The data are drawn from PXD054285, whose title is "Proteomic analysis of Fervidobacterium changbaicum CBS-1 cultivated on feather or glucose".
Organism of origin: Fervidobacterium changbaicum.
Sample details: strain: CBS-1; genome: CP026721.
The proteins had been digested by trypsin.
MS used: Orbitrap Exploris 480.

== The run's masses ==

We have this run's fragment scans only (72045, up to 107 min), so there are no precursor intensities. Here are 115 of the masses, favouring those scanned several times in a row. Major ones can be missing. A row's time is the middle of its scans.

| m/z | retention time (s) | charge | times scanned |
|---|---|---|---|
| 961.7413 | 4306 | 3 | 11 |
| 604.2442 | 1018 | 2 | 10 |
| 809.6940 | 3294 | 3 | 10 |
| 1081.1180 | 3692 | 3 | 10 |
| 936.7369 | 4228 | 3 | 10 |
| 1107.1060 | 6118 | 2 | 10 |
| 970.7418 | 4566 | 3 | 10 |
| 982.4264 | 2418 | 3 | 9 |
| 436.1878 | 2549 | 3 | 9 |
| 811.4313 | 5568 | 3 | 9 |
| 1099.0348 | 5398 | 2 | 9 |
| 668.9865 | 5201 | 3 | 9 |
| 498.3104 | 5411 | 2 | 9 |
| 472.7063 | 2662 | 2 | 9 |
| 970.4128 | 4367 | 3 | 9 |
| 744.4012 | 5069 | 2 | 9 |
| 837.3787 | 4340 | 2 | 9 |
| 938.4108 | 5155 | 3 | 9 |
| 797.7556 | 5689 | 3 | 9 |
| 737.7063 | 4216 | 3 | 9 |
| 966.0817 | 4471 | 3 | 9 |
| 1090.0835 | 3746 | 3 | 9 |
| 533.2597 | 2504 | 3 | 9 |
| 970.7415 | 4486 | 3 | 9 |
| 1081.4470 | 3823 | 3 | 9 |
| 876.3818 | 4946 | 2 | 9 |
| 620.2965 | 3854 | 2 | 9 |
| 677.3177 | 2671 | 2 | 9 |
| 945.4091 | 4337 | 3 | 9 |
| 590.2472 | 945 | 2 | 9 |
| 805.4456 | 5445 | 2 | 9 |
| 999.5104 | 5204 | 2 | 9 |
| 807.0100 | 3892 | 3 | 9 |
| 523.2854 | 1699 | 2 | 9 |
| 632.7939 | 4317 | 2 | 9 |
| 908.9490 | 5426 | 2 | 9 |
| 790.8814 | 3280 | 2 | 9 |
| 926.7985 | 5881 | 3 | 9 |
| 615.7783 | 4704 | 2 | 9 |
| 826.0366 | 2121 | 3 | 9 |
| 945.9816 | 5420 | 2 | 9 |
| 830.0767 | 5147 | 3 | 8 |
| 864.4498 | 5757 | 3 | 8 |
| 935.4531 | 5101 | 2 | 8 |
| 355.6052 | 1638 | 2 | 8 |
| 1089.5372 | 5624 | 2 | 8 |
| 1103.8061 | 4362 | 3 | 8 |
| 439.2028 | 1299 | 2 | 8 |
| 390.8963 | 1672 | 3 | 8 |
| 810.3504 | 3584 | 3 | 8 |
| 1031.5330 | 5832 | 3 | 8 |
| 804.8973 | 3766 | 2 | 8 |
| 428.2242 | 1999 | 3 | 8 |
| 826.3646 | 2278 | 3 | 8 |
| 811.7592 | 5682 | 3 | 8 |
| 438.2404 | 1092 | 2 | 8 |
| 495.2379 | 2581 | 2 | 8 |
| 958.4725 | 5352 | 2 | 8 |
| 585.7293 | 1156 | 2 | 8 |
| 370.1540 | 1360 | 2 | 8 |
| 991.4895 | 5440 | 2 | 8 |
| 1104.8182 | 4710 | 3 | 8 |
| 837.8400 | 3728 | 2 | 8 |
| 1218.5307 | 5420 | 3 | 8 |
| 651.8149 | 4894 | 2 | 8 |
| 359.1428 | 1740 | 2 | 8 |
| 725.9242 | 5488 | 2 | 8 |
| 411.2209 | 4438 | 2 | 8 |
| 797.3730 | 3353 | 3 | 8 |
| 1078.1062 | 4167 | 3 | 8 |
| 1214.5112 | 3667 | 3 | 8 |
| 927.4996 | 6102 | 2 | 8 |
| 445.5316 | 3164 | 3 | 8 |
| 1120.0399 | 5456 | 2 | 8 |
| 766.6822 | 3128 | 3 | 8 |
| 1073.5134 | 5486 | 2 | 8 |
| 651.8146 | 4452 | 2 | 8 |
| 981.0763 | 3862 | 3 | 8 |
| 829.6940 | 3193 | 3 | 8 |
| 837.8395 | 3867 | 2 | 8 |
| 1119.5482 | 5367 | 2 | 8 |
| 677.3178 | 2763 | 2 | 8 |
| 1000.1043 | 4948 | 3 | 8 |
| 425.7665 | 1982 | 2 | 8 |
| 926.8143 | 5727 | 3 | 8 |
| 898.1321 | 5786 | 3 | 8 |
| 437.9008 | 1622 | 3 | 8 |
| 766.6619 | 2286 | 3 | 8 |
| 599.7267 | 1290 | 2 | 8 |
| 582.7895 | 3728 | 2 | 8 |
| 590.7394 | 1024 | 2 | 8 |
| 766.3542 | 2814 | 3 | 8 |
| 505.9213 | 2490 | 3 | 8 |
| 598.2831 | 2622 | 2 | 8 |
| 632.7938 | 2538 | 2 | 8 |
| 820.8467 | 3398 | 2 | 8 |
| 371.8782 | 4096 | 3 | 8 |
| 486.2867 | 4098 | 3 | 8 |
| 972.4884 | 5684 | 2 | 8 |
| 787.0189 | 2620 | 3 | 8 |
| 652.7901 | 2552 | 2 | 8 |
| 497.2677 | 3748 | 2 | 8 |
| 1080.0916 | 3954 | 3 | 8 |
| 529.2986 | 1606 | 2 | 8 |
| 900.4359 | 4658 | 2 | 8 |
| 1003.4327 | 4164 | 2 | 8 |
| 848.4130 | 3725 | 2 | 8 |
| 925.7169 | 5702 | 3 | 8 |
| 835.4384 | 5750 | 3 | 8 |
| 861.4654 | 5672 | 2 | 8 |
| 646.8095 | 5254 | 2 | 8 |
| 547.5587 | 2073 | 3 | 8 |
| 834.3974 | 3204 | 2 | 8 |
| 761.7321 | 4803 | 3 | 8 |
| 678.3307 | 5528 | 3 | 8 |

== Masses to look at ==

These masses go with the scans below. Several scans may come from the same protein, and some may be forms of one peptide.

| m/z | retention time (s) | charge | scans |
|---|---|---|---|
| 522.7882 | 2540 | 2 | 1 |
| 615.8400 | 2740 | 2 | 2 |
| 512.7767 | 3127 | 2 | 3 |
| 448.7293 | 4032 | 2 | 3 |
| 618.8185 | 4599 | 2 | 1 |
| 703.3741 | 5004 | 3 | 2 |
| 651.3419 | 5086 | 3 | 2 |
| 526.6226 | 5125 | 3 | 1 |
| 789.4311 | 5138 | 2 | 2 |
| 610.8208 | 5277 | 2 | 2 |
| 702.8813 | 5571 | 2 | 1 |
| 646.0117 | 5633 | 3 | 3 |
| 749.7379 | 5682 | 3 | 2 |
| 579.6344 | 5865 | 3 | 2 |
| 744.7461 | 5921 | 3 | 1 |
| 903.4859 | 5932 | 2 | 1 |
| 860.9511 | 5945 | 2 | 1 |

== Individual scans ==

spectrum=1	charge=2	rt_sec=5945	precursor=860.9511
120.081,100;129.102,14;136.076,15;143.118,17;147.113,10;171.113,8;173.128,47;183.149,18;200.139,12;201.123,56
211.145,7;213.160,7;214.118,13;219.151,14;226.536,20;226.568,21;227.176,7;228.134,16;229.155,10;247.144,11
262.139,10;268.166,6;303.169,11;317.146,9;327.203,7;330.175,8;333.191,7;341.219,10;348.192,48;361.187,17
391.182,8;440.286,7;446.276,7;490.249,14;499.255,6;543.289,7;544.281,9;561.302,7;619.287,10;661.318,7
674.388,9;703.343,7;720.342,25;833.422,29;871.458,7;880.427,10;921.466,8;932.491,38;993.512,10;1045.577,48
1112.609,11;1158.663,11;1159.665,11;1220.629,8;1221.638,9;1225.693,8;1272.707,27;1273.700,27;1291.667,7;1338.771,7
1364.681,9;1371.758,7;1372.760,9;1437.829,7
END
Assigned peaks: 147.113 -> y1; 333.191 -> y2; 446.276 -> y3; 880.427 -> y7; 993.512 -> y8; 1220.629 -> y10; 1291.667 -> y11; 317.146 -> b3; 129.102 -> y1-H2O; 1221.638 -> y10 13C
Proposed sequence: TTNLANLITDSMLWK (prob. 90%)
Protein: Bifunctional UDP-sugar hydrolase/5'-nucleotidase (CBS1_01430, A0ABX5QQ00)

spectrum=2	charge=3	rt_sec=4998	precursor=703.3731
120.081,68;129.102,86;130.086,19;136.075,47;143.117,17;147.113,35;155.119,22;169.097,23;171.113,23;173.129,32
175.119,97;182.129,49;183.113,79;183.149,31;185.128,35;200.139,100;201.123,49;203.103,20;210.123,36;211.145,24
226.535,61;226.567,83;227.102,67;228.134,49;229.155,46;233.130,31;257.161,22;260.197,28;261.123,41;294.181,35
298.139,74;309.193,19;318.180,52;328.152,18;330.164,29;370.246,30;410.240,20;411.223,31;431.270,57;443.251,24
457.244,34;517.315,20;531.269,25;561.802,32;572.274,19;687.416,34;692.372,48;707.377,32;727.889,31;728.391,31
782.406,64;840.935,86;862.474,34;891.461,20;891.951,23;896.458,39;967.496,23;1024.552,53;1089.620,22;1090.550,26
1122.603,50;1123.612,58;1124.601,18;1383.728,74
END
Assigned peaks: 147.113 -> y1; 294.181 -> y2; 457.244 -> y3; 572.274 -> y4; 782.406 -> y6; 896.458 -> y7; 1024.552 -> y8; 1123.612 -> y9; 1383.728 -> y11; 692.372 -> y11++; 727.889 -> y12++; 840.935 -> y14++; 891.461 -> y15++; 228.134 -> b2; 129.102 -> y1-H2O; 130.086 -> y1-NH3; 210.123 -> b2-H2O; 309.193 -> b3-H2O; 410.240 -> b4-H2O; 411.223 -> b4-NH3; 707.377 -> b7-H2O; 967.496 -> b9-H2O; 200.139 -> a2; 298.139 -> internal PEA; 328.152 -> internal TPE; 120.081 -> imm. F; 136.075 -> imm. Y; 728.391 -> y12++ 13C
Proposed sequence: QVVTPEAPYVKNPLDYFK (prob. 99%)
Protein: Bifunctional UDP-sugar hydrolase/5'-nucleotidase (CBS1_01430, A0ABX5QQ00)

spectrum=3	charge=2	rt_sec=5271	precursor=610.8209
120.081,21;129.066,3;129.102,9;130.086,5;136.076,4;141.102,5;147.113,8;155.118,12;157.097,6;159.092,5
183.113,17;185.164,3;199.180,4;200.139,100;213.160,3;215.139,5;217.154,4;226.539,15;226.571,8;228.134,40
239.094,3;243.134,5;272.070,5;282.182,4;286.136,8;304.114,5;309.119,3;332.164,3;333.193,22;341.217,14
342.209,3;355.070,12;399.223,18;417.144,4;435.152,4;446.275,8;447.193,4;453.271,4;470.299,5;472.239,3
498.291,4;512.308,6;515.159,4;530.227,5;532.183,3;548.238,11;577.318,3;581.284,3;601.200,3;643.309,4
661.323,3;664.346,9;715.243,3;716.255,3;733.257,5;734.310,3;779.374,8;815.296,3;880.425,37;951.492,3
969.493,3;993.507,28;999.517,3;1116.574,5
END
Against scan 1, this peptide measures about 500.26 Da lighter. The peaks in common include that scan's y1, y2, y3, y7 and y8.
Assigned peaks: 147.113 -> y1; 333.193 -> y2; 446.275 -> y3; 577.318 -> y4; 664.346 -> y5; 779.374 -> y6; 880.425 -> y7; 993.507 -> y8; 228.134 -> b2; 341.217 -> b3; 129.102 -> y1-H2O; 130.086 -> y1-NH3; 200.139 -> a2; 215.139 -> internal IT; 304.114 -> internal TDS; 332.164 -> internal SML; 435.152 -> internal TDSM; 447.193 -> internal DSML; 159.092 -> imm. W
Proposed sequence: NLITDSMLWK (prob. 99%)
Protein: Bifunctional UDP-sugar hydrolase/5'-nucleotidase (CBS1_01430, A0ABX5QQ00)

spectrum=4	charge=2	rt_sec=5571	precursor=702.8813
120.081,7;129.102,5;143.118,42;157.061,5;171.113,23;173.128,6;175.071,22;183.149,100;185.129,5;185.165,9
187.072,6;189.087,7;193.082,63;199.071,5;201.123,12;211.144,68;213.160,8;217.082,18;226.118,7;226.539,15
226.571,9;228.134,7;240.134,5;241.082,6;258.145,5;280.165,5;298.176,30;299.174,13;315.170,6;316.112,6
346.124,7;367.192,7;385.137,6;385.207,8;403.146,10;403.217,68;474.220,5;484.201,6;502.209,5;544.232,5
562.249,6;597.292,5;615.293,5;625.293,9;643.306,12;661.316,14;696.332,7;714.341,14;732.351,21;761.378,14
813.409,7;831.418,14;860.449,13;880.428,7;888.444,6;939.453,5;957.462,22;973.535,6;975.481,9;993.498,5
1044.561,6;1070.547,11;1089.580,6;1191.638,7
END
Assigned peaks: 880.428 -> y7; 993.498 -> y8; 185.129 -> b2; 299.174 -> b3; 129.102 -> y1-H2O; 761.378 -> y6-H2O; 975.481 -> y8-H2O; 1089.580 -> y9-NH3
Proposed sequence: LANLITDSMLWK (prob. 55%)
Protein: Bifunctional UDP-sugar hydrolase/5'-nucleotidase (CBS1_01430, A0ABX5QQ00), if the peptide is right

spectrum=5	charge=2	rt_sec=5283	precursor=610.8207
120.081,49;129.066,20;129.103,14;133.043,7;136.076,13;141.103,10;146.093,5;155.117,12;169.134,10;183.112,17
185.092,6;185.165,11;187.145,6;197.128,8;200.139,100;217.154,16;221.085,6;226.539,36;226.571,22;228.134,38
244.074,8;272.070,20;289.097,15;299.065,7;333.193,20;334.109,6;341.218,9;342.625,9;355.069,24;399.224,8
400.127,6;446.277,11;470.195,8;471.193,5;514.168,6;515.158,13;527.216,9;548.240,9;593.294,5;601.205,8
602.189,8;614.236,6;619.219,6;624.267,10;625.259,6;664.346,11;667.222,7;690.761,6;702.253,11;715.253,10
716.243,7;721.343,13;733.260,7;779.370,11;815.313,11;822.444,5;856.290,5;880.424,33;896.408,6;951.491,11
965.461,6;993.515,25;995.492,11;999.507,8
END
Same precursor as scan 3 and at about the same time. Shared peaks include scan 3's b2, b3, y2, y3, y5, y6, y7 and y8.
Assigned peaks: 333.193 -> y2; 446.277 -> y3; 664.346 -> y5; 779.370 -> y6; 880.424 -> y7; 993.515 -> y8; 228.134 -> b2; 341.218 -> b3; 129.103 -> y1-H2O; 200.139 -> a2; 334.109 -> internal DSM
Proposed sequence: NLITDSMLWK (prob. 99%)
Protein: Bifunctional UDP-sugar hydrolase/5'-nucleotidase (CBS1_01430, A0ABX5QQ00)

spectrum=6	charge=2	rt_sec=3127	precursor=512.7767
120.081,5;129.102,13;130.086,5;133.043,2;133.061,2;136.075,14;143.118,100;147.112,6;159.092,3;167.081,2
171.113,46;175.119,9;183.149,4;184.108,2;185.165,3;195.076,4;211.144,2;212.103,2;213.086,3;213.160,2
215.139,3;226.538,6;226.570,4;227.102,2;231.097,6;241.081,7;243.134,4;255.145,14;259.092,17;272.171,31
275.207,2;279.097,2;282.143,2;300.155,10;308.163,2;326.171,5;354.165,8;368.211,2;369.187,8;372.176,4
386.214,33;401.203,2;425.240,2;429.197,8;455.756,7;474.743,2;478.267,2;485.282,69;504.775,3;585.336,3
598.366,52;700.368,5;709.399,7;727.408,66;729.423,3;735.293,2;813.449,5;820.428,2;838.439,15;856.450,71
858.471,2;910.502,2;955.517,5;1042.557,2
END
Assigned peaks: 147.112 -> y1; 275.207 -> y2; 585.336 -> y4; 700.368 -> y5; 813.449 -> y6; 910.502 -> y7; 455.756 -> y7++; 212.103 -> b2; 129.102 -> y1-H2O; 130.086 -> y1-NH3; 195.076 -> b2-NH3; 308.163 -> b3-NH3; 184.108 -> a2; 120.081 -> imm. F; 136.075 -> imm. Y
Proposed sequence: NPLDYFKK (prob. 90%)
Protein: Bifunctional UDP-sugar hydrolase/5'-nucleotidase (CBS1_01430, A0ABX5QQ00)

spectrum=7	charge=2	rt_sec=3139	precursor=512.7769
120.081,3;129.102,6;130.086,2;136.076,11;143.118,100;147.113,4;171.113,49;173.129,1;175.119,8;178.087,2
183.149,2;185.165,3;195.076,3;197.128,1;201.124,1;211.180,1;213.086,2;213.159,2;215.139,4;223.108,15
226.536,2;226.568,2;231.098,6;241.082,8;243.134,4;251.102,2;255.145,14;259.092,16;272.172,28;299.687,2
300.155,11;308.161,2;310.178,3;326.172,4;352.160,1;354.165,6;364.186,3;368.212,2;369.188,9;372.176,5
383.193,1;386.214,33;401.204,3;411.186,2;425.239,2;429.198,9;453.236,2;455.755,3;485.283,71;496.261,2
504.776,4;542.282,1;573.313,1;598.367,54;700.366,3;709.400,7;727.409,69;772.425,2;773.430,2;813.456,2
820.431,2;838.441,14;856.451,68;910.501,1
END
Same precursor as scan 6 and at about the same time. Recurring here: that scan's y1, y5, y6, y7 and y7++.
Assigned peaks: 147.113 -> y1; 700.366 -> y5; 813.456 -> y6; 910.501 -> y7; 455.755 -> y7++; 129.102 -> y1-H2O; 130.086 -> y1-NH3; 195.076 -> b2-NH3; 308.161 -> b3-NH3; 120.081 -> imm. F; 136.076 -> imm. Y
Proposed sequence: NPLDYFKK (prob. 90%)
Protein: Bifunctional UDP-sugar hydrolase/5'-nucleotidase (CBS1_01430, A0ABX5QQ00)

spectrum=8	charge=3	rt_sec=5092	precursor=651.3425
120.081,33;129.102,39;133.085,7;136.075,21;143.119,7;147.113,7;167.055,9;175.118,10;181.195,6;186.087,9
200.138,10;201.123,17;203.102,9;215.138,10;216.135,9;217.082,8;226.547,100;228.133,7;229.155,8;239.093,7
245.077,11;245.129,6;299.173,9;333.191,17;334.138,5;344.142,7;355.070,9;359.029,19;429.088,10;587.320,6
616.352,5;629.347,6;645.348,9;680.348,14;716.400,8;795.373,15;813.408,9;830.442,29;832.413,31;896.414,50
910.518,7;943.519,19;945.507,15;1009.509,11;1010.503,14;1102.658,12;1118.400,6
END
Assigned peaks: 147.113 -> y1; 333.191 -> y2; 680.348 -> y5; 795.373 -> y6; 896.414 -> y7; 1009.509 -> y8; 216.135 -> b2; 645.348 -> b6; 716.400 -> b7; 830.442 -> b8; 943.519 -> b9; 129.102 -> y1-H2O; 945.507 -> y8-CH4SO; 299.173 -> b3-H2O; 813.408 -> b8-NH3
Proposed sequence: SKTTNLANLITDSM(+15.99)LWK (prob. 99%)
Protein: Bifunctional UDP-sugar hydrolase/5'-nucleotidase (CBS1_01430, A0ABX5QQ00)

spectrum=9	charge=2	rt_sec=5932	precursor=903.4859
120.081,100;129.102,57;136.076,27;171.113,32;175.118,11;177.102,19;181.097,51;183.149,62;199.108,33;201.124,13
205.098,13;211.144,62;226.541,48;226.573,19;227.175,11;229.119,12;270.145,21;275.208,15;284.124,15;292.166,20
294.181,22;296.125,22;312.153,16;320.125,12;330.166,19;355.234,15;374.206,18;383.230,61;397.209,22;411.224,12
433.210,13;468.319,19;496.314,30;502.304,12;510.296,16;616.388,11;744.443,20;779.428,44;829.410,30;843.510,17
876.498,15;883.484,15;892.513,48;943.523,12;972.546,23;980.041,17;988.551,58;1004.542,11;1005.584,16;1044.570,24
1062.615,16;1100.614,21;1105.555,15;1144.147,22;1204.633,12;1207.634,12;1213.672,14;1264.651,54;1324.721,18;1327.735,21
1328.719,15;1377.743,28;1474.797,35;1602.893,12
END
Assigned peaks: 175.118 -> y1; 943.523 -> y8; 1044.570 -> y9; 1207.634 -> y10; 1264.651 -> y11; 1377.743 -> y12; 229.119 -> b2; 330.166 -> b3; 312.153 -> b3-H2O; 411.224 -> b4-H2O; 201.124 -> a2; 136.076 -> imm. Y
Proposed sequence: LDTVIGYTEILLNGER (prob. 90%)
Protein: Bifunctional UDP-sugar hydrolase/5'-nucleotidase (CBS1_01430, A0ABX5QQ00)

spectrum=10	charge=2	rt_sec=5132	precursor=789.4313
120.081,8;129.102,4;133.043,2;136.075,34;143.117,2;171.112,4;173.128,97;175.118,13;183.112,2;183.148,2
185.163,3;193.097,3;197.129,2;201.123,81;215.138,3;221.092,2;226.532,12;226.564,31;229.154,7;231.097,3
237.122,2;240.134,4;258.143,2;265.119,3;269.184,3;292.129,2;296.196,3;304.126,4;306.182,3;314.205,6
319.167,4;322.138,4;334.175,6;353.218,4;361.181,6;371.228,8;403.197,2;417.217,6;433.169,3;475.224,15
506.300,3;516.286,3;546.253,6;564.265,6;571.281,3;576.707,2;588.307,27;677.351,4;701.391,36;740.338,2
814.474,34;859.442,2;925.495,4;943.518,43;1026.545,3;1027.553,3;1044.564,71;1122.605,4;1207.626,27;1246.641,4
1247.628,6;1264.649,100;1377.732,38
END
Relative to scan 9, the neutral mass is about 228.11 Da lighter. The peaks in common include scan 9's y1, y8, y9, y10, y11 and y12.
Assigned peaks: 175.118 -> y1; 361.181 -> y3; 475.224 -> y4; 588.307 -> y5; 701.391 -> y6; 814.474 -> y7; 943.518 -> y8; 1044.564 -> y9; 1207.626 -> y10; 1264.649 -> y11; 1377.732 -> y12; 201.123 -> b2; 314.205 -> b3; 371.228 -> b4; 571.281 -> y5-NH3; 1026.545 -> y9-H2O; 1246.641 -> y11-H2O; 1247.628 -> y11-NH3; 183.112 -> b2-H2O; 296.196 -> b3-H2O; 353.218 -> b4-H2O; 173.128 -> a2; 143.117 -> internal IG-CO; 171.112 -> internal IG; 193.097 -> internal GY-CO; 221.092 -> internal GY; 231.097 -> internal TE; 237.122 -> internal YT-CO; 265.119 -> internal YT; 304.126 -> internal GYT-H2O; 322.138 -> internal GYT; 334.175 -> internal IGY; 136.075 -> imm. Y; 1027.553 -> y9-H2O 13C
Proposed sequence: TVIGYTEILLNGER (prob. 99%)
Protein: Bifunctional UDP-sugar hydrolase/5'-nucleotidase (CBS1_01430, A0ABX5QQ00)

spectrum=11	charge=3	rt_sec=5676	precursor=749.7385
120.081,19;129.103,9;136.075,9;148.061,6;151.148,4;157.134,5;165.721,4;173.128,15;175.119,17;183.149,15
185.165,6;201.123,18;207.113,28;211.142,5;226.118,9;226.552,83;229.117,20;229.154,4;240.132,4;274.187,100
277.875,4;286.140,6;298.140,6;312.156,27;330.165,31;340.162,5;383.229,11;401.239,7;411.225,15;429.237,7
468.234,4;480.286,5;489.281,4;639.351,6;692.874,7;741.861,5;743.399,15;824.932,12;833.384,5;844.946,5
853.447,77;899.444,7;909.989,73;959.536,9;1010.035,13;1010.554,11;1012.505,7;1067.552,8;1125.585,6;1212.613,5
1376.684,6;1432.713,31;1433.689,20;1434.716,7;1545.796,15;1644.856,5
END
Relative to scan 9, the neutral mass is about 441.24 Da heavier. Shared peaks include that scan's b2, b3 and y1.
Assigned peaks: 175.119 -> y1; 274.187 -> y2; 692.874 -> y12++; 743.399 -> y13++; 824.932 -> y14++; 853.447 -> y15++; 909.989 -> y16++; 959.536 -> y17++; 1010.035 -> y18++; 1067.552 -> y19++; 229.117 -> b2; 330.165 -> b3; 429.237 -> b4; 899.444 -> y8-NH3; 1012.505 -> y9-NH3; 1125.585 -> y10-NH3; 844.946 -> y15-NH3++; 312.156 -> b3-H2O; 411.225 -> b4-H2O; 201.123 -> a2; 401.239 -> a4; 286.140 -> internal ADV; 136.075 -> imm. Y
Proposed sequence: LDTVIGYTEILLNGERADVR (prob. 99%)
Protein: Bifunctional UDP-sugar hydrolase/5'-nucleotidase (CBS1_01430, A0ABX5QQ00)

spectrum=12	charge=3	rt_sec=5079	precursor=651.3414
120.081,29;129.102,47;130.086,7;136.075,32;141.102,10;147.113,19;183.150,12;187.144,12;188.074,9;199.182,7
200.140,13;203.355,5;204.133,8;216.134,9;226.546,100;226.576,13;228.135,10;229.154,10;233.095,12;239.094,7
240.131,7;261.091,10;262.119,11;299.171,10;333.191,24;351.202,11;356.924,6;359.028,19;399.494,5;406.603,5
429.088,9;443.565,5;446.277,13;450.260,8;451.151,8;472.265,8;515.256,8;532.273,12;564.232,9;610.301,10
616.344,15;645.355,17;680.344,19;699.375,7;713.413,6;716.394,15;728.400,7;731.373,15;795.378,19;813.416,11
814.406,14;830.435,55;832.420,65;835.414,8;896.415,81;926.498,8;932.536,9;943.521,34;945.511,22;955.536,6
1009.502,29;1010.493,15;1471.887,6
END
Same precursor as scan 8 and at about the same time. Recurring here: scan 8's b8, b9, y1, y2, y5, y6, y7 and y8.
Assigned peaks: 147.113 -> y1; 333.191 -> y2; 446.277 -> y3; 680.344 -> y5; 795.378 -> y6; 896.415 -> y7; 1009.502 -> y8; 216.134 -> b2; 532.273 -> b5; 645.355 -> b6; 716.394 -> b7; 830.435 -> b8; 943.521 -> b9; 472.265 -> b9++; 129.102 -> y1-H2O; 130.086 -> y1-NH3; 616.344 -> y5-CH4SO; 731.373 -> y6-CH4SO; 832.420 -> y7-CH4SO; 945.511 -> y8-CH4SO; 610.301 -> y10-NH3++; 299.171 -> b3-H2O; 813.416 -> b8-NH3; 926.498 -> b9-NH3; 451.151 -> internal TDSM(+15.99)
Proposed sequence: SKTTNLANLITDSM(+15.99)LWK (prob. 99%)
Protein: Bifunctional UDP-sugar hydrolase/5'-nucleotidase (CBS1_01430, A0ABX5QQ00)

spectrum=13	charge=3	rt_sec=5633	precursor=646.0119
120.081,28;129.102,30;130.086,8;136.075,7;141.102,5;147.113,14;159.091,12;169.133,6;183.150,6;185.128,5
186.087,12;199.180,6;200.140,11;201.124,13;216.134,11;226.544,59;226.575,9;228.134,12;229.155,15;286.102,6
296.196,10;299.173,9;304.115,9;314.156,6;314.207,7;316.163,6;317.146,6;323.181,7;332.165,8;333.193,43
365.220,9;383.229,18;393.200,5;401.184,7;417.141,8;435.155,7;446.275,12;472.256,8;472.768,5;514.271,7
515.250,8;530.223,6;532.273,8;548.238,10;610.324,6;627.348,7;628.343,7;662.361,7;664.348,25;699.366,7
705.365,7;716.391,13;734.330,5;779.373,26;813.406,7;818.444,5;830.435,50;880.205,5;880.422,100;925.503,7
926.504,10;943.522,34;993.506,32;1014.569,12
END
Against scan 12, the neutral mass is about 15.99 Da lighter. The peaks in common include scan 12's b2, b5, b7, b8, b9, y1, y2 and y3. Moved by the same mass: that scan's y5 to 664.348, y6 to 779.373, y7 to 880.422, y8 to 993.506.
Assigned peaks: 147.113 -> y1; 333.193 -> y2; 446.275 -> y3; 664.348 -> y5; 779.373 -> y6; 880.422 -> y7; 993.506 -> y8; 216.134 -> b2; 532.273 -> b5; 323.181 -> b6++; 716.391 -> b7; 830.435 -> b8; 943.522 -> b9; 129.102 -> y1-H2O; 130.086 -> y1-NH3; 316.163 -> y2-NH3; 299.173 -> b3-H2O; 515.250 -> b5-NH3; 627.348 -> b6-H2O; 699.366 -> b7-NH3; 813.406 -> b8-NH3; 925.503 -> b9-H2O; 185.128 -> internal LA; 186.087 -> internal AN; 200.140 -> internal NL-CO; 228.134 -> internal NL; 286.102 -> internal TDS-H2O; 304.115 -> internal TDS; 317.146 -> internal TTN; 332.165 -> internal SML; 435.155 -> internal TDSM
Proposed sequence: SKTTNLANLITDSMLWK (prob. 99%)
Protein: Bifunctional UDP-sugar hydrolase/5'-nucleotidase (CBS1_01430, A0ABX5QQ00)

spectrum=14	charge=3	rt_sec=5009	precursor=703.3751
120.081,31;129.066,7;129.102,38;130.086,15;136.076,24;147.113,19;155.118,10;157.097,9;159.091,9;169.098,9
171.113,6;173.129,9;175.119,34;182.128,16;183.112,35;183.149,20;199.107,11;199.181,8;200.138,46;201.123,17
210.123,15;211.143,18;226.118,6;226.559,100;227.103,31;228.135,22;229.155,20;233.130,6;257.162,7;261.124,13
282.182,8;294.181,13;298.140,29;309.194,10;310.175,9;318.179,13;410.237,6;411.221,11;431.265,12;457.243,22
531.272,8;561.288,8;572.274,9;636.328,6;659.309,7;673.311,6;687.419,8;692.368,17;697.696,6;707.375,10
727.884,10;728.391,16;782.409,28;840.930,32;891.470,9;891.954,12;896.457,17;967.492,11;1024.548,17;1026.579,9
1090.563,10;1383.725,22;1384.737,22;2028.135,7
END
The same precursor as scan 2 and at about the same time. Shared peaks include that scan's y6, y7, y8, y11, y11++, y12++, y14++ and y15++.
Assigned peaks: 147.113 -> y1; 294.181 -> y2; 457.243 -> y3; 572.274 -> y4; 782.409 -> y6; 896.457 -> y7; 1024.548 -> y8; 1383.725 -> y11; 692.368 -> y11++; 727.884 -> y12++; 840.930 -> y14++; 891.470 -> y15++; 228.135 -> b2; 129.102 -> y1-H2O; 130.086 -> y1-NH3; 210.123 -> b2-H2O; 309.194 -> b3-H2O; 310.175 -> b3-NH3; 410.237 -> b4-H2O; 411.221 -> b4-NH3; 636.328 -> b6-H2O; 707.375 -> b7-H2O; 967.492 -> b9-H2O; 200.138 -> a2; 697.696 -> precursor-NH3+++; 169.098 -> internal AP; 171.113 -> internal TP-CO; 173.129 -> internal VT-CO; 183.112 -> internal VT-H2O; 183.149 -> internal PL-CO; 199.107 -> internal TP; 201.123 -> internal VT; 211.143 -> internal PL; 227.103 -> internal PE; 233.130 -> internal PY-CO; 261.124 -> internal PY; 298.140 -> internal PEA; 120.081 -> imm. F; 136.076 -> imm. Y; 728.391 -> y12++ 13C; 1384.737 -> y11 13C
Proposed sequence: QVVTPEAPYVKNPLDYFK (prob. 99%)
Protein: Bifunctional UDP-sugar hydrolase/5'-nucleotidase (CBS1_01430, A0ABX5QQ00)

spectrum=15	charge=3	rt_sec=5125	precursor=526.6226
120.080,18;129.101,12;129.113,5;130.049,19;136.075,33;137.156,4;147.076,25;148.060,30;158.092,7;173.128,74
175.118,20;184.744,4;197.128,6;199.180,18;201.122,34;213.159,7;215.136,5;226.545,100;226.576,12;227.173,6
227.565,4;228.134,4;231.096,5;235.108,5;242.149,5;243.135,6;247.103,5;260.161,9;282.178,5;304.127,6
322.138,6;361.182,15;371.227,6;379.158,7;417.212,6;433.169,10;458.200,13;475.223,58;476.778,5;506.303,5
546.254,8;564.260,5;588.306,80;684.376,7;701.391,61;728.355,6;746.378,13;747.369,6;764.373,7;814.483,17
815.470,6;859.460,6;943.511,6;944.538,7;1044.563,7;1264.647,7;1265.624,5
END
The same neutral mass as scan 10, in a different charge state and at about the same time. Shared peaks include that scan's y1, y3, y4, y5, y6, y8, y9 and y11.
Assigned peaks: 175.118 -> y1; 361.182 -> y3; 475.223 -> y4; 588.306 -> y5; 701.391 -> y6; 943.511 -> y8; 1044.563 -> y9; 1264.647 -> y11; 201.122 -> b2; 371.227 -> b4; 764.373 -> b7; 158.092 -> y1-NH3; 458.200 -> y4-NH3; 859.460 -> b8-H2O; 173.128 -> a2; 199.180 -> internal IL-CO; 213.159 -> internal VI; 215.136 -> internal EI-CO; 227.173 -> internal IL; 228.134 -> internal LN; 231.096 -> internal TE; 243.135 -> internal EI; 304.127 -> internal GYT-H2O; 322.138 -> internal GYT; 129.113 -> imm. R; 136.075 -> imm. Y
Proposed sequence: TVIGYTEILLNGER (prob. 99%)
Protein: Bifunctional UDP-sugar hydrolase/5'-nucleotidase (CBS1_01430, A0ABX5QQ00)

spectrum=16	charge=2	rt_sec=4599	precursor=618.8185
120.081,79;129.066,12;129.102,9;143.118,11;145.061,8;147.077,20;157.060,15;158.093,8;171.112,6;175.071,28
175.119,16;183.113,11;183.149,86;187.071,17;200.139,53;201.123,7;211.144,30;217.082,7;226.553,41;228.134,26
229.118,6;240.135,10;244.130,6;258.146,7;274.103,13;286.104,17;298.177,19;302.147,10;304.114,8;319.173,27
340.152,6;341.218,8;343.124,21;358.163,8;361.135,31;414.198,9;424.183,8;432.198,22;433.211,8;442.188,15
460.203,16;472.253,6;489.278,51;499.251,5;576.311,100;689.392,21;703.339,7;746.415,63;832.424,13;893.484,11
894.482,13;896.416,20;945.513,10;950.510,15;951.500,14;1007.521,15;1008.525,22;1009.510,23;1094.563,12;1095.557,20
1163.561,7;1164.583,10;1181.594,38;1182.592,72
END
Assigned peaks: -
Proposed sequence: no confident match

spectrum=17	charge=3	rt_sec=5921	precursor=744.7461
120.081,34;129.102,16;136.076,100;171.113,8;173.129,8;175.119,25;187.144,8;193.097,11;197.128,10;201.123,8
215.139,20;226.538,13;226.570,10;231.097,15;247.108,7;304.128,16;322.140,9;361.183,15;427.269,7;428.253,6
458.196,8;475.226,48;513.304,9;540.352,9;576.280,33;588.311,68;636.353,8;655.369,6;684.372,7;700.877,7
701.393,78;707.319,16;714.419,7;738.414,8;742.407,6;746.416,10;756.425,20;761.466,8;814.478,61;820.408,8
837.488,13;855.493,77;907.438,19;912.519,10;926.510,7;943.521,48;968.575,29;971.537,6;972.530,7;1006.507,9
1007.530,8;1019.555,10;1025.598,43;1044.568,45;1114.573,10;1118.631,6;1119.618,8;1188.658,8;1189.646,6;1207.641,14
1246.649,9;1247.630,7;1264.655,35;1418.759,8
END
Relative to scan 9, the neutral mass is about 426.26 Da heavier. The peaks in common include scan 9's y1, y8, y9, y10 and y11. Shifted by that mass: that scan's b3 to 756.425 (b8 here).
Assigned peaks: 175.119 -> y1; 361.183 -> y3; 475.226 -> y4; 588.311 -> y5; 701.393 -> y6; 814.478 -> y7; 943.521 -> y8; 1044.568 -> y9; 1207.641 -> y10; 1264.655 -> y11; 171.113 -> b2; 427.269 -> b5; 540.352 -> b6; 756.425 -> b8; 855.493 -> b9; 428.253 -> b9++; 968.575 -> b10; 1025.598 -> b11; 513.304 -> b11++; 1188.658 -> b12; 1418.759 -> b14; 458.196 -> y4-NH3; 684.372 -> y6-NH3; 1246.649 -> y11-H2O; 1247.630 -> y11-NH3; 738.414 -> b8-H2O; 837.488 -> b9-H2O; 636.353 -> b13-H2O++; 700.877 -> b14-H2O++; 173.129 -> internal TV-CO; 201.123 -> internal TV; 231.097 -> internal TE; 304.128 -> internal GYT-H2O; 322.140 -> internal GYT; 136.076 -> imm. Y
Proposed sequence: LGGAKLDTVIGYTEILLNGER (prob. 99%)
Protein: Bifunctional UDP-sugar hydrolase/5'-nucleotidase (CBS1_01430, A0ABX5QQ00)

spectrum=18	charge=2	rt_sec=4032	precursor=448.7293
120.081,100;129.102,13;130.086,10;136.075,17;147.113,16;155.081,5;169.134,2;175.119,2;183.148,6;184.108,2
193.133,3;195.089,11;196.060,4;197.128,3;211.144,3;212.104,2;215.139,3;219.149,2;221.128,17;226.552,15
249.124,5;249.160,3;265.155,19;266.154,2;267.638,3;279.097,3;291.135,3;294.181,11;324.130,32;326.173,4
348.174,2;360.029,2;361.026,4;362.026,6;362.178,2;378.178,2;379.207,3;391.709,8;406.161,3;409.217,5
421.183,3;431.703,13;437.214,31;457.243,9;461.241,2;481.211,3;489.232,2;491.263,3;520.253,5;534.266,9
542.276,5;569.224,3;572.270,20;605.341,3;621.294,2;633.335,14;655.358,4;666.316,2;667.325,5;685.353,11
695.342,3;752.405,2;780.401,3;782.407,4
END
Relative to scan 6, this peptide measures about 128.09 Da lighter. The peaks in common include scan 6's b2 and y1. Moved by the same mass, divided by the ion's charge: that scan's y4 to 457.243 (y3 here), y5 to 572.270 (y4 here), y6 to 685.353 (y5 here), y7 to 782.407 (y6 here), y7++ to 391.709 (y6++ here).
Assigned peaks: 147.113 -> y1; 294.181 -> y2; 457.243 -> y3; 572.270 -> y4; 685.353 -> y5; 782.407 -> y6; 391.709 -> y6++; 212.104 -> b2; 129.102 -> y1-H2O; 130.086 -> y1-NH3; 184.108 -> a2; 183.148 -> internal PL-CO; 211.144 -> internal PL; 279.097 -> internal DY; 326.173 -> internal PLD; 489.232 -> internal PLDY; 120.081 -> imm. F; 136.075 -> imm. Y
Proposed sequence: NPLDYFK (prob. 99%)
Protein: Bifunctional UDP-sugar hydrolase/5'-nucleotidase (CBS1_01430, A0ABX5QQ00)

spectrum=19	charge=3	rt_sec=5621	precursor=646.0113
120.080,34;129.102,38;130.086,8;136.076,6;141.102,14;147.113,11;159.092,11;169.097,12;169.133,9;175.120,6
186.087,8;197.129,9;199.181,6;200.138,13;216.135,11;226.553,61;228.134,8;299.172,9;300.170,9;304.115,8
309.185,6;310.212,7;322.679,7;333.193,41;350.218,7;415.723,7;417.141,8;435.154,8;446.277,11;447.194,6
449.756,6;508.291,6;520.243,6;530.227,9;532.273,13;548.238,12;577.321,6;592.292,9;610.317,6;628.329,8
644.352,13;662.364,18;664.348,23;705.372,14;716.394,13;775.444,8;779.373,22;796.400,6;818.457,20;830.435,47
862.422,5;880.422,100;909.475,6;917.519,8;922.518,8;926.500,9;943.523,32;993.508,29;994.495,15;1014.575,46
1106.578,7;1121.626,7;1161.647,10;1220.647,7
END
The same precursor as scan 13 and at about the same time. The peaks in common include that scan's b9, y1, y2, y3, y5, y6, y7 and y8.
Assigned peaks: 147.113 -> y1; 333.193 -> y2; 446.277 -> y3; 577.321 -> y4; 664.348 -> y5; 779.373 -> y6; 880.422 -> y7; 993.508 -> y8; 1106.578 -> y9; 1220.647 -> y10; 216.135 -> b2; 159.092 -> b3++; 532.273 -> b5; 716.394 -> b7; 830.435 -> b8; 415.723 -> b8++; 943.523 -> b9; 129.102 -> y1-H2O; 130.086 -> y1-NH3; 862.422 -> y7-H2O; 299.172 -> b3-H2O; 628.329 -> b6-NH3; 926.500 -> b9-NH3; 186.087 -> internal AN; 200.138 -> internal NL-CO; 228.134 -> internal NL; 300.170 -> internal LW; 304.115 -> internal TDS; 435.154 -> internal TDSM; 447.194 -> internal DSML
Proposed sequence: SKTTNLANLITDSMLWK (prob. 99%)
Protein: Bifunctional UDP-sugar hydrolase/5'-nucleotidase (CBS1_01430, A0ABX5QQ00)
Apparently also in the isolation window: HVLPNTIFPVLIQASMR/3 at m/z 646.03, with 175.120 -> y1; 350.218 -> b3; 662.364 -> b6; 705.372 -> y6; 775.444 -> b7; 818.457 -> y7; 917.519 -> y8; 922.518 -> b8; 1014.575 -> y9; 1161.647 -> y10

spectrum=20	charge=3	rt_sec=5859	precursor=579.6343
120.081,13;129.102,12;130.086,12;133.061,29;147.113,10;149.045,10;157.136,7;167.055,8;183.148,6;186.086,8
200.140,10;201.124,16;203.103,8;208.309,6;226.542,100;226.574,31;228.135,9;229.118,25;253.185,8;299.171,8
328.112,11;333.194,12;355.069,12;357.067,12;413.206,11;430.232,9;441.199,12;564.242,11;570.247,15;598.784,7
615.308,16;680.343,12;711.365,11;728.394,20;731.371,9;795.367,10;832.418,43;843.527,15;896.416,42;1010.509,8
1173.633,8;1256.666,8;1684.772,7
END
Against scan 1, the neutral mass is about 15.99 Da heavier. Shared peaks include that scan's y1 and y2. Moved by the same mass: scan 1's y7 to 896.416.
Assigned peaks: 147.113 -> y1; 333.194 -> y2; 680.343 -> y5; 795.367 -> y6; 896.416 -> y7; 203.103 -> b2; 430.232 -> b4; 615.308 -> b6; 728.394 -> b7; 129.102 -> y1-H2O; 130.086 -> y1-NH3; 731.371 -> y6-CH4SO; 832.418 -> y7-CH4SO; 413.206 -> b4-NH3; 711.365 -> b7-NH3; 299.171 -> internal NLA
Proposed sequence: TTNLANLITDSM(+15.99)LWK (prob. 99%)
Protein: Bifunctional UDP-sugar hydrolase/5'-nucleotidase (CBS1_01430, A0ABX5QQ00)

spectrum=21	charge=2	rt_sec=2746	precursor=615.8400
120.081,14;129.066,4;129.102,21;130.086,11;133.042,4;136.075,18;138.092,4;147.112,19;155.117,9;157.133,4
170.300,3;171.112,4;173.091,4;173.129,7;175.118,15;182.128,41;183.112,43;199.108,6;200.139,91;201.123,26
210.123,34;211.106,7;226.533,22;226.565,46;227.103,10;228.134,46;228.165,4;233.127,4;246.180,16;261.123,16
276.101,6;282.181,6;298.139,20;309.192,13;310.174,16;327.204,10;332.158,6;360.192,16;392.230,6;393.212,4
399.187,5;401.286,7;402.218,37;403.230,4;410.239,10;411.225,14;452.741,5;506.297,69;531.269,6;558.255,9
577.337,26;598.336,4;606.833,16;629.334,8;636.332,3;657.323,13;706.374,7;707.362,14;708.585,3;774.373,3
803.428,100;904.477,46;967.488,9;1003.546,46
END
Against scan 2, this peptide measures about 877.43 Da lighter. Recurring here: that scan's b2 and y1. Shifted by that mass, divided by the ion's charge: scan 2's y9 to 246.180 (y2 here), y11 to 506.297 (y4 here), y14++ to 402.218 (y7++ here), y15++ to 452.741 (y8++ here).
Assigned peaks: 147.112 -> y1; 246.180 -> y2; 506.297 -> y4; 577.337 -> y5; 706.374 -> y6; 803.428 -> y7; 402.218 -> y7++; 904.477 -> y8; 452.741 -> y8++; 1003.546 -> y9; 228.134 -> b2; 327.204 -> b3; 129.102 -> y1-H2O; 130.086 -> y1-NH3; 393.212 -> y7-H2O++; 210.123 -> b2-H2O; 211.106 -> b2-NH3; 309.192 -> b3-H2O; 310.174 -> b3-NH3; 410.239 -> b4-H2O; 411.225 -> b4-NH3; 636.332 -> b6-H2O; 967.488 -> b9-H2O; 200.139 -> a2; 606.833 -> precursor-H2O++; 171.112 -> internal TP-CO; 173.129 -> internal VT-CO; 183.112 -> internal VT-H2O; 199.108 -> internal TP; 201.123 -> internal VT; 227.103 -> internal PE; 233.127 -> internal PY-CO; 261.123 -> internal PY; 298.139 -> internal PEA; 332.158 -> internal APY; 360.192 -> internal PYV; 399.187 -> internal TPEA; 558.255 -> internal PEAPY; 657.323 -> internal PEAPYV; 136.075 -> imm. Y
Proposed sequence: QVVTPEAPYVK (prob. 99%)
Protein: Bifunctional UDP-sugar hydrolase/5'-nucleotidase (CBS1_01430, A0ABX5QQ00)

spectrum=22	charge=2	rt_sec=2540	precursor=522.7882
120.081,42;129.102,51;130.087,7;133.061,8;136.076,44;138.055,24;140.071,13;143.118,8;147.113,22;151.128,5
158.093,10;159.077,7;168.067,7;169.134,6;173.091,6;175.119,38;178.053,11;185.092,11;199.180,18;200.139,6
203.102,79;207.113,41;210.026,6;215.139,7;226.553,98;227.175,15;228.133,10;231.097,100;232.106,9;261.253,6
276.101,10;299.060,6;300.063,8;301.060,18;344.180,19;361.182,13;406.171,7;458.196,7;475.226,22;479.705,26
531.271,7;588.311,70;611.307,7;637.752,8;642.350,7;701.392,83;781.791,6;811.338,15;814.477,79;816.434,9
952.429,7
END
Relative to scan 15, this peptide measures about 533.28 Da lighter. Recurring here: scan 15's y1, y3, y4, y5 and y6.
Assigned peaks: 175.119 -> y1; 361.182 -> y3; 475.226 -> y4; 588.311 -> y5; 701.392 -> y6; 814.477 -> y7; 231.097 -> b2; 344.180 -> b3; 158.093 -> y1-NH3; 458.196 -> y4-NH3; 203.102 -> a2; 199.180 -> internal IL-CO; 200.139 -> internal LN-CO; 227.175 -> internal IL; 228.133 -> internal LN
Proposed sequence: TEILLNGER (prob. 98%)
Protein: Bifunctional UDP-sugar hydrolase/5'-nucleotidase (CBS1_01430, A0ABX5QQ00)

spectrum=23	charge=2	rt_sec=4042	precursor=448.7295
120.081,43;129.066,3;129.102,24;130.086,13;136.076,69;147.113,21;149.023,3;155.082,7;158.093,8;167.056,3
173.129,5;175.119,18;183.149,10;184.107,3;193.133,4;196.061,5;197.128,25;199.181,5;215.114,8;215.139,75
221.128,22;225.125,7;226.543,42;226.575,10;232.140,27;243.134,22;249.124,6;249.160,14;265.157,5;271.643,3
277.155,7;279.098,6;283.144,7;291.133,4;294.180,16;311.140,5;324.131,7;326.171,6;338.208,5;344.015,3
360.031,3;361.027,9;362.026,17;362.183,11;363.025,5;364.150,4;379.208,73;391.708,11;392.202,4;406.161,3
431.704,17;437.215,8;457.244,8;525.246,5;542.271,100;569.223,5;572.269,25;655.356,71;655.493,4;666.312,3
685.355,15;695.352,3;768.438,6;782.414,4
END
Same precursor as scan 18 and at about the same time. The peaks in common include scan 18's y1, y2, y3, y4, y5, y6 and y6++.
Assigned peaks: 147.113 -> y1; 294.180 -> y2; 457.244 -> y3; 572.269 -> y4; 685.355 -> y5; 782.414 -> y6; 391.708 -> y6++; 129.102 -> y1-H2O; 130.086 -> y1-NH3; 277.155 -> y2-NH3; 184.107 -> a2; 326.171 -> internal PLD; 120.081 -> imm. F; 136.076 -> imm. Y
Proposed sequence: NPLDYFK (prob. 99%)
Protein: Bifunctional UDP-sugar hydrolase/5'-nucleotidase (CBS1_01430, A0ABX5QQ00)
Apparently also in the isolation window: ELLYFGR/2 at m/z 449.25, with 175.119 -> y1; 232.140 -> y2; 243.134 -> b2; 379.208 -> y3; 542.271 -> y4; 655.356 -> y5; 768.438 -> y6

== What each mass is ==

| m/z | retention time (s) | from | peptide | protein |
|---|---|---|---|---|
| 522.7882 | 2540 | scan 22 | TEILLNGER | Bifunctional UDP-sugar hydrolase/5'-nucleotidase (A0ABX5QQ00) |
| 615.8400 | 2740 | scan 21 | QVVTPEAPYVK | Bifunctional UDP-sugar hydrolase/5'-nucleotidase (A0ABX5QQ00) |
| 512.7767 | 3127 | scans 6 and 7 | NPLDYFKK | Bifunctional UDP-sugar hydrolase/5'-nucleotidase (A0ABX5QQ00) |
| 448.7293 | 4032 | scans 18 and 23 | NPLDYFK | Bifunctional UDP-sugar hydrolase/5'-nucleotidase (A0ABX5QQ00) |
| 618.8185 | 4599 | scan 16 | unassigned | - |
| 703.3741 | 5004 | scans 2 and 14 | QVVTPEAPYVKNPLDYFK | Bifunctional UDP-sugar hydrolase/5'-nucleotidase (A0ABX5QQ00) |
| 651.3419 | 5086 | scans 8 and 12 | SKTTNLANLITDSM(+15.99)LWK | Bifunctional UDP-sugar hydrolase/5'-nucleotidase (A0ABX5QQ00) |
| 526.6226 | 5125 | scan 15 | TVIGYTEILLNGER | Bifunctional UDP-sugar hydrolase/5'-nucleotidase (A0ABX5QQ00) |
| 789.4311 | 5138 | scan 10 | TVIGYTEILLNGER | Bifunctional UDP-sugar hydrolase/5'-nucleotidase (A0ABX5QQ00) |
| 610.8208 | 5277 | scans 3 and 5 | NLITDSMLWK | Bifunctional UDP-sugar hydrolase/5'-nucleotidase (A0ABX5QQ00) |
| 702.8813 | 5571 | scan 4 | LANLITDSMLWK (uncertain) | Bifunctional UDP-sugar hydrolase/5'-nucleotidase (A0ABX5QQ00), if the peptide is right |
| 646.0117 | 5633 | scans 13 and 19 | SKTTNLANLITDSMLWK | Bifunctional UDP-sugar hydrolase/5'-nucleotidase (A0ABX5QQ00) |
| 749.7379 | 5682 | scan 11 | LDTVIGYTEILLNGERADVR | Bifunctional UDP-sugar hydrolase/5'-nucleotidase (A0ABX5QQ00) |
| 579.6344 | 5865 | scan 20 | TTNLANLITDSM(+15.99)LWK | Bifunctional UDP-sugar hydrolase/5'-nucleotidase (A0ABX5QQ00) |
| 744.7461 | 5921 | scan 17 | LGGAKLDTVIGYTEILLNGER | Bifunctional UDP-sugar hydrolase/5'-nucleotidase (A0ABX5QQ00) |
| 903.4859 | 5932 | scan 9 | LDTVIGYTEILLNGER | Bifunctional UDP-sugar hydrolase/5'-nucleotidase (A0ABX5QQ00) |
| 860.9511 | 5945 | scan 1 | TTNLANLITDSMLWK | Bifunctional UDP-sugar hydrolase/5'-nucleotidase (A0ABX5QQ00) |

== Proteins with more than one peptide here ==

- Scans 1, 2, 3, 5, 6, 7, 8, 9, 10, 11, 12, 13, 14, 15, 17, 18, 19, 20, 21, 22 and 23: 12 peptides of Bifunctional UDP-sugar hydrolase/5'-nucleotidase (CBS1_01430, A0ABX5QQ00). These scans cover residues 295-355 of its 508 residues. Scan 4 may belong here too.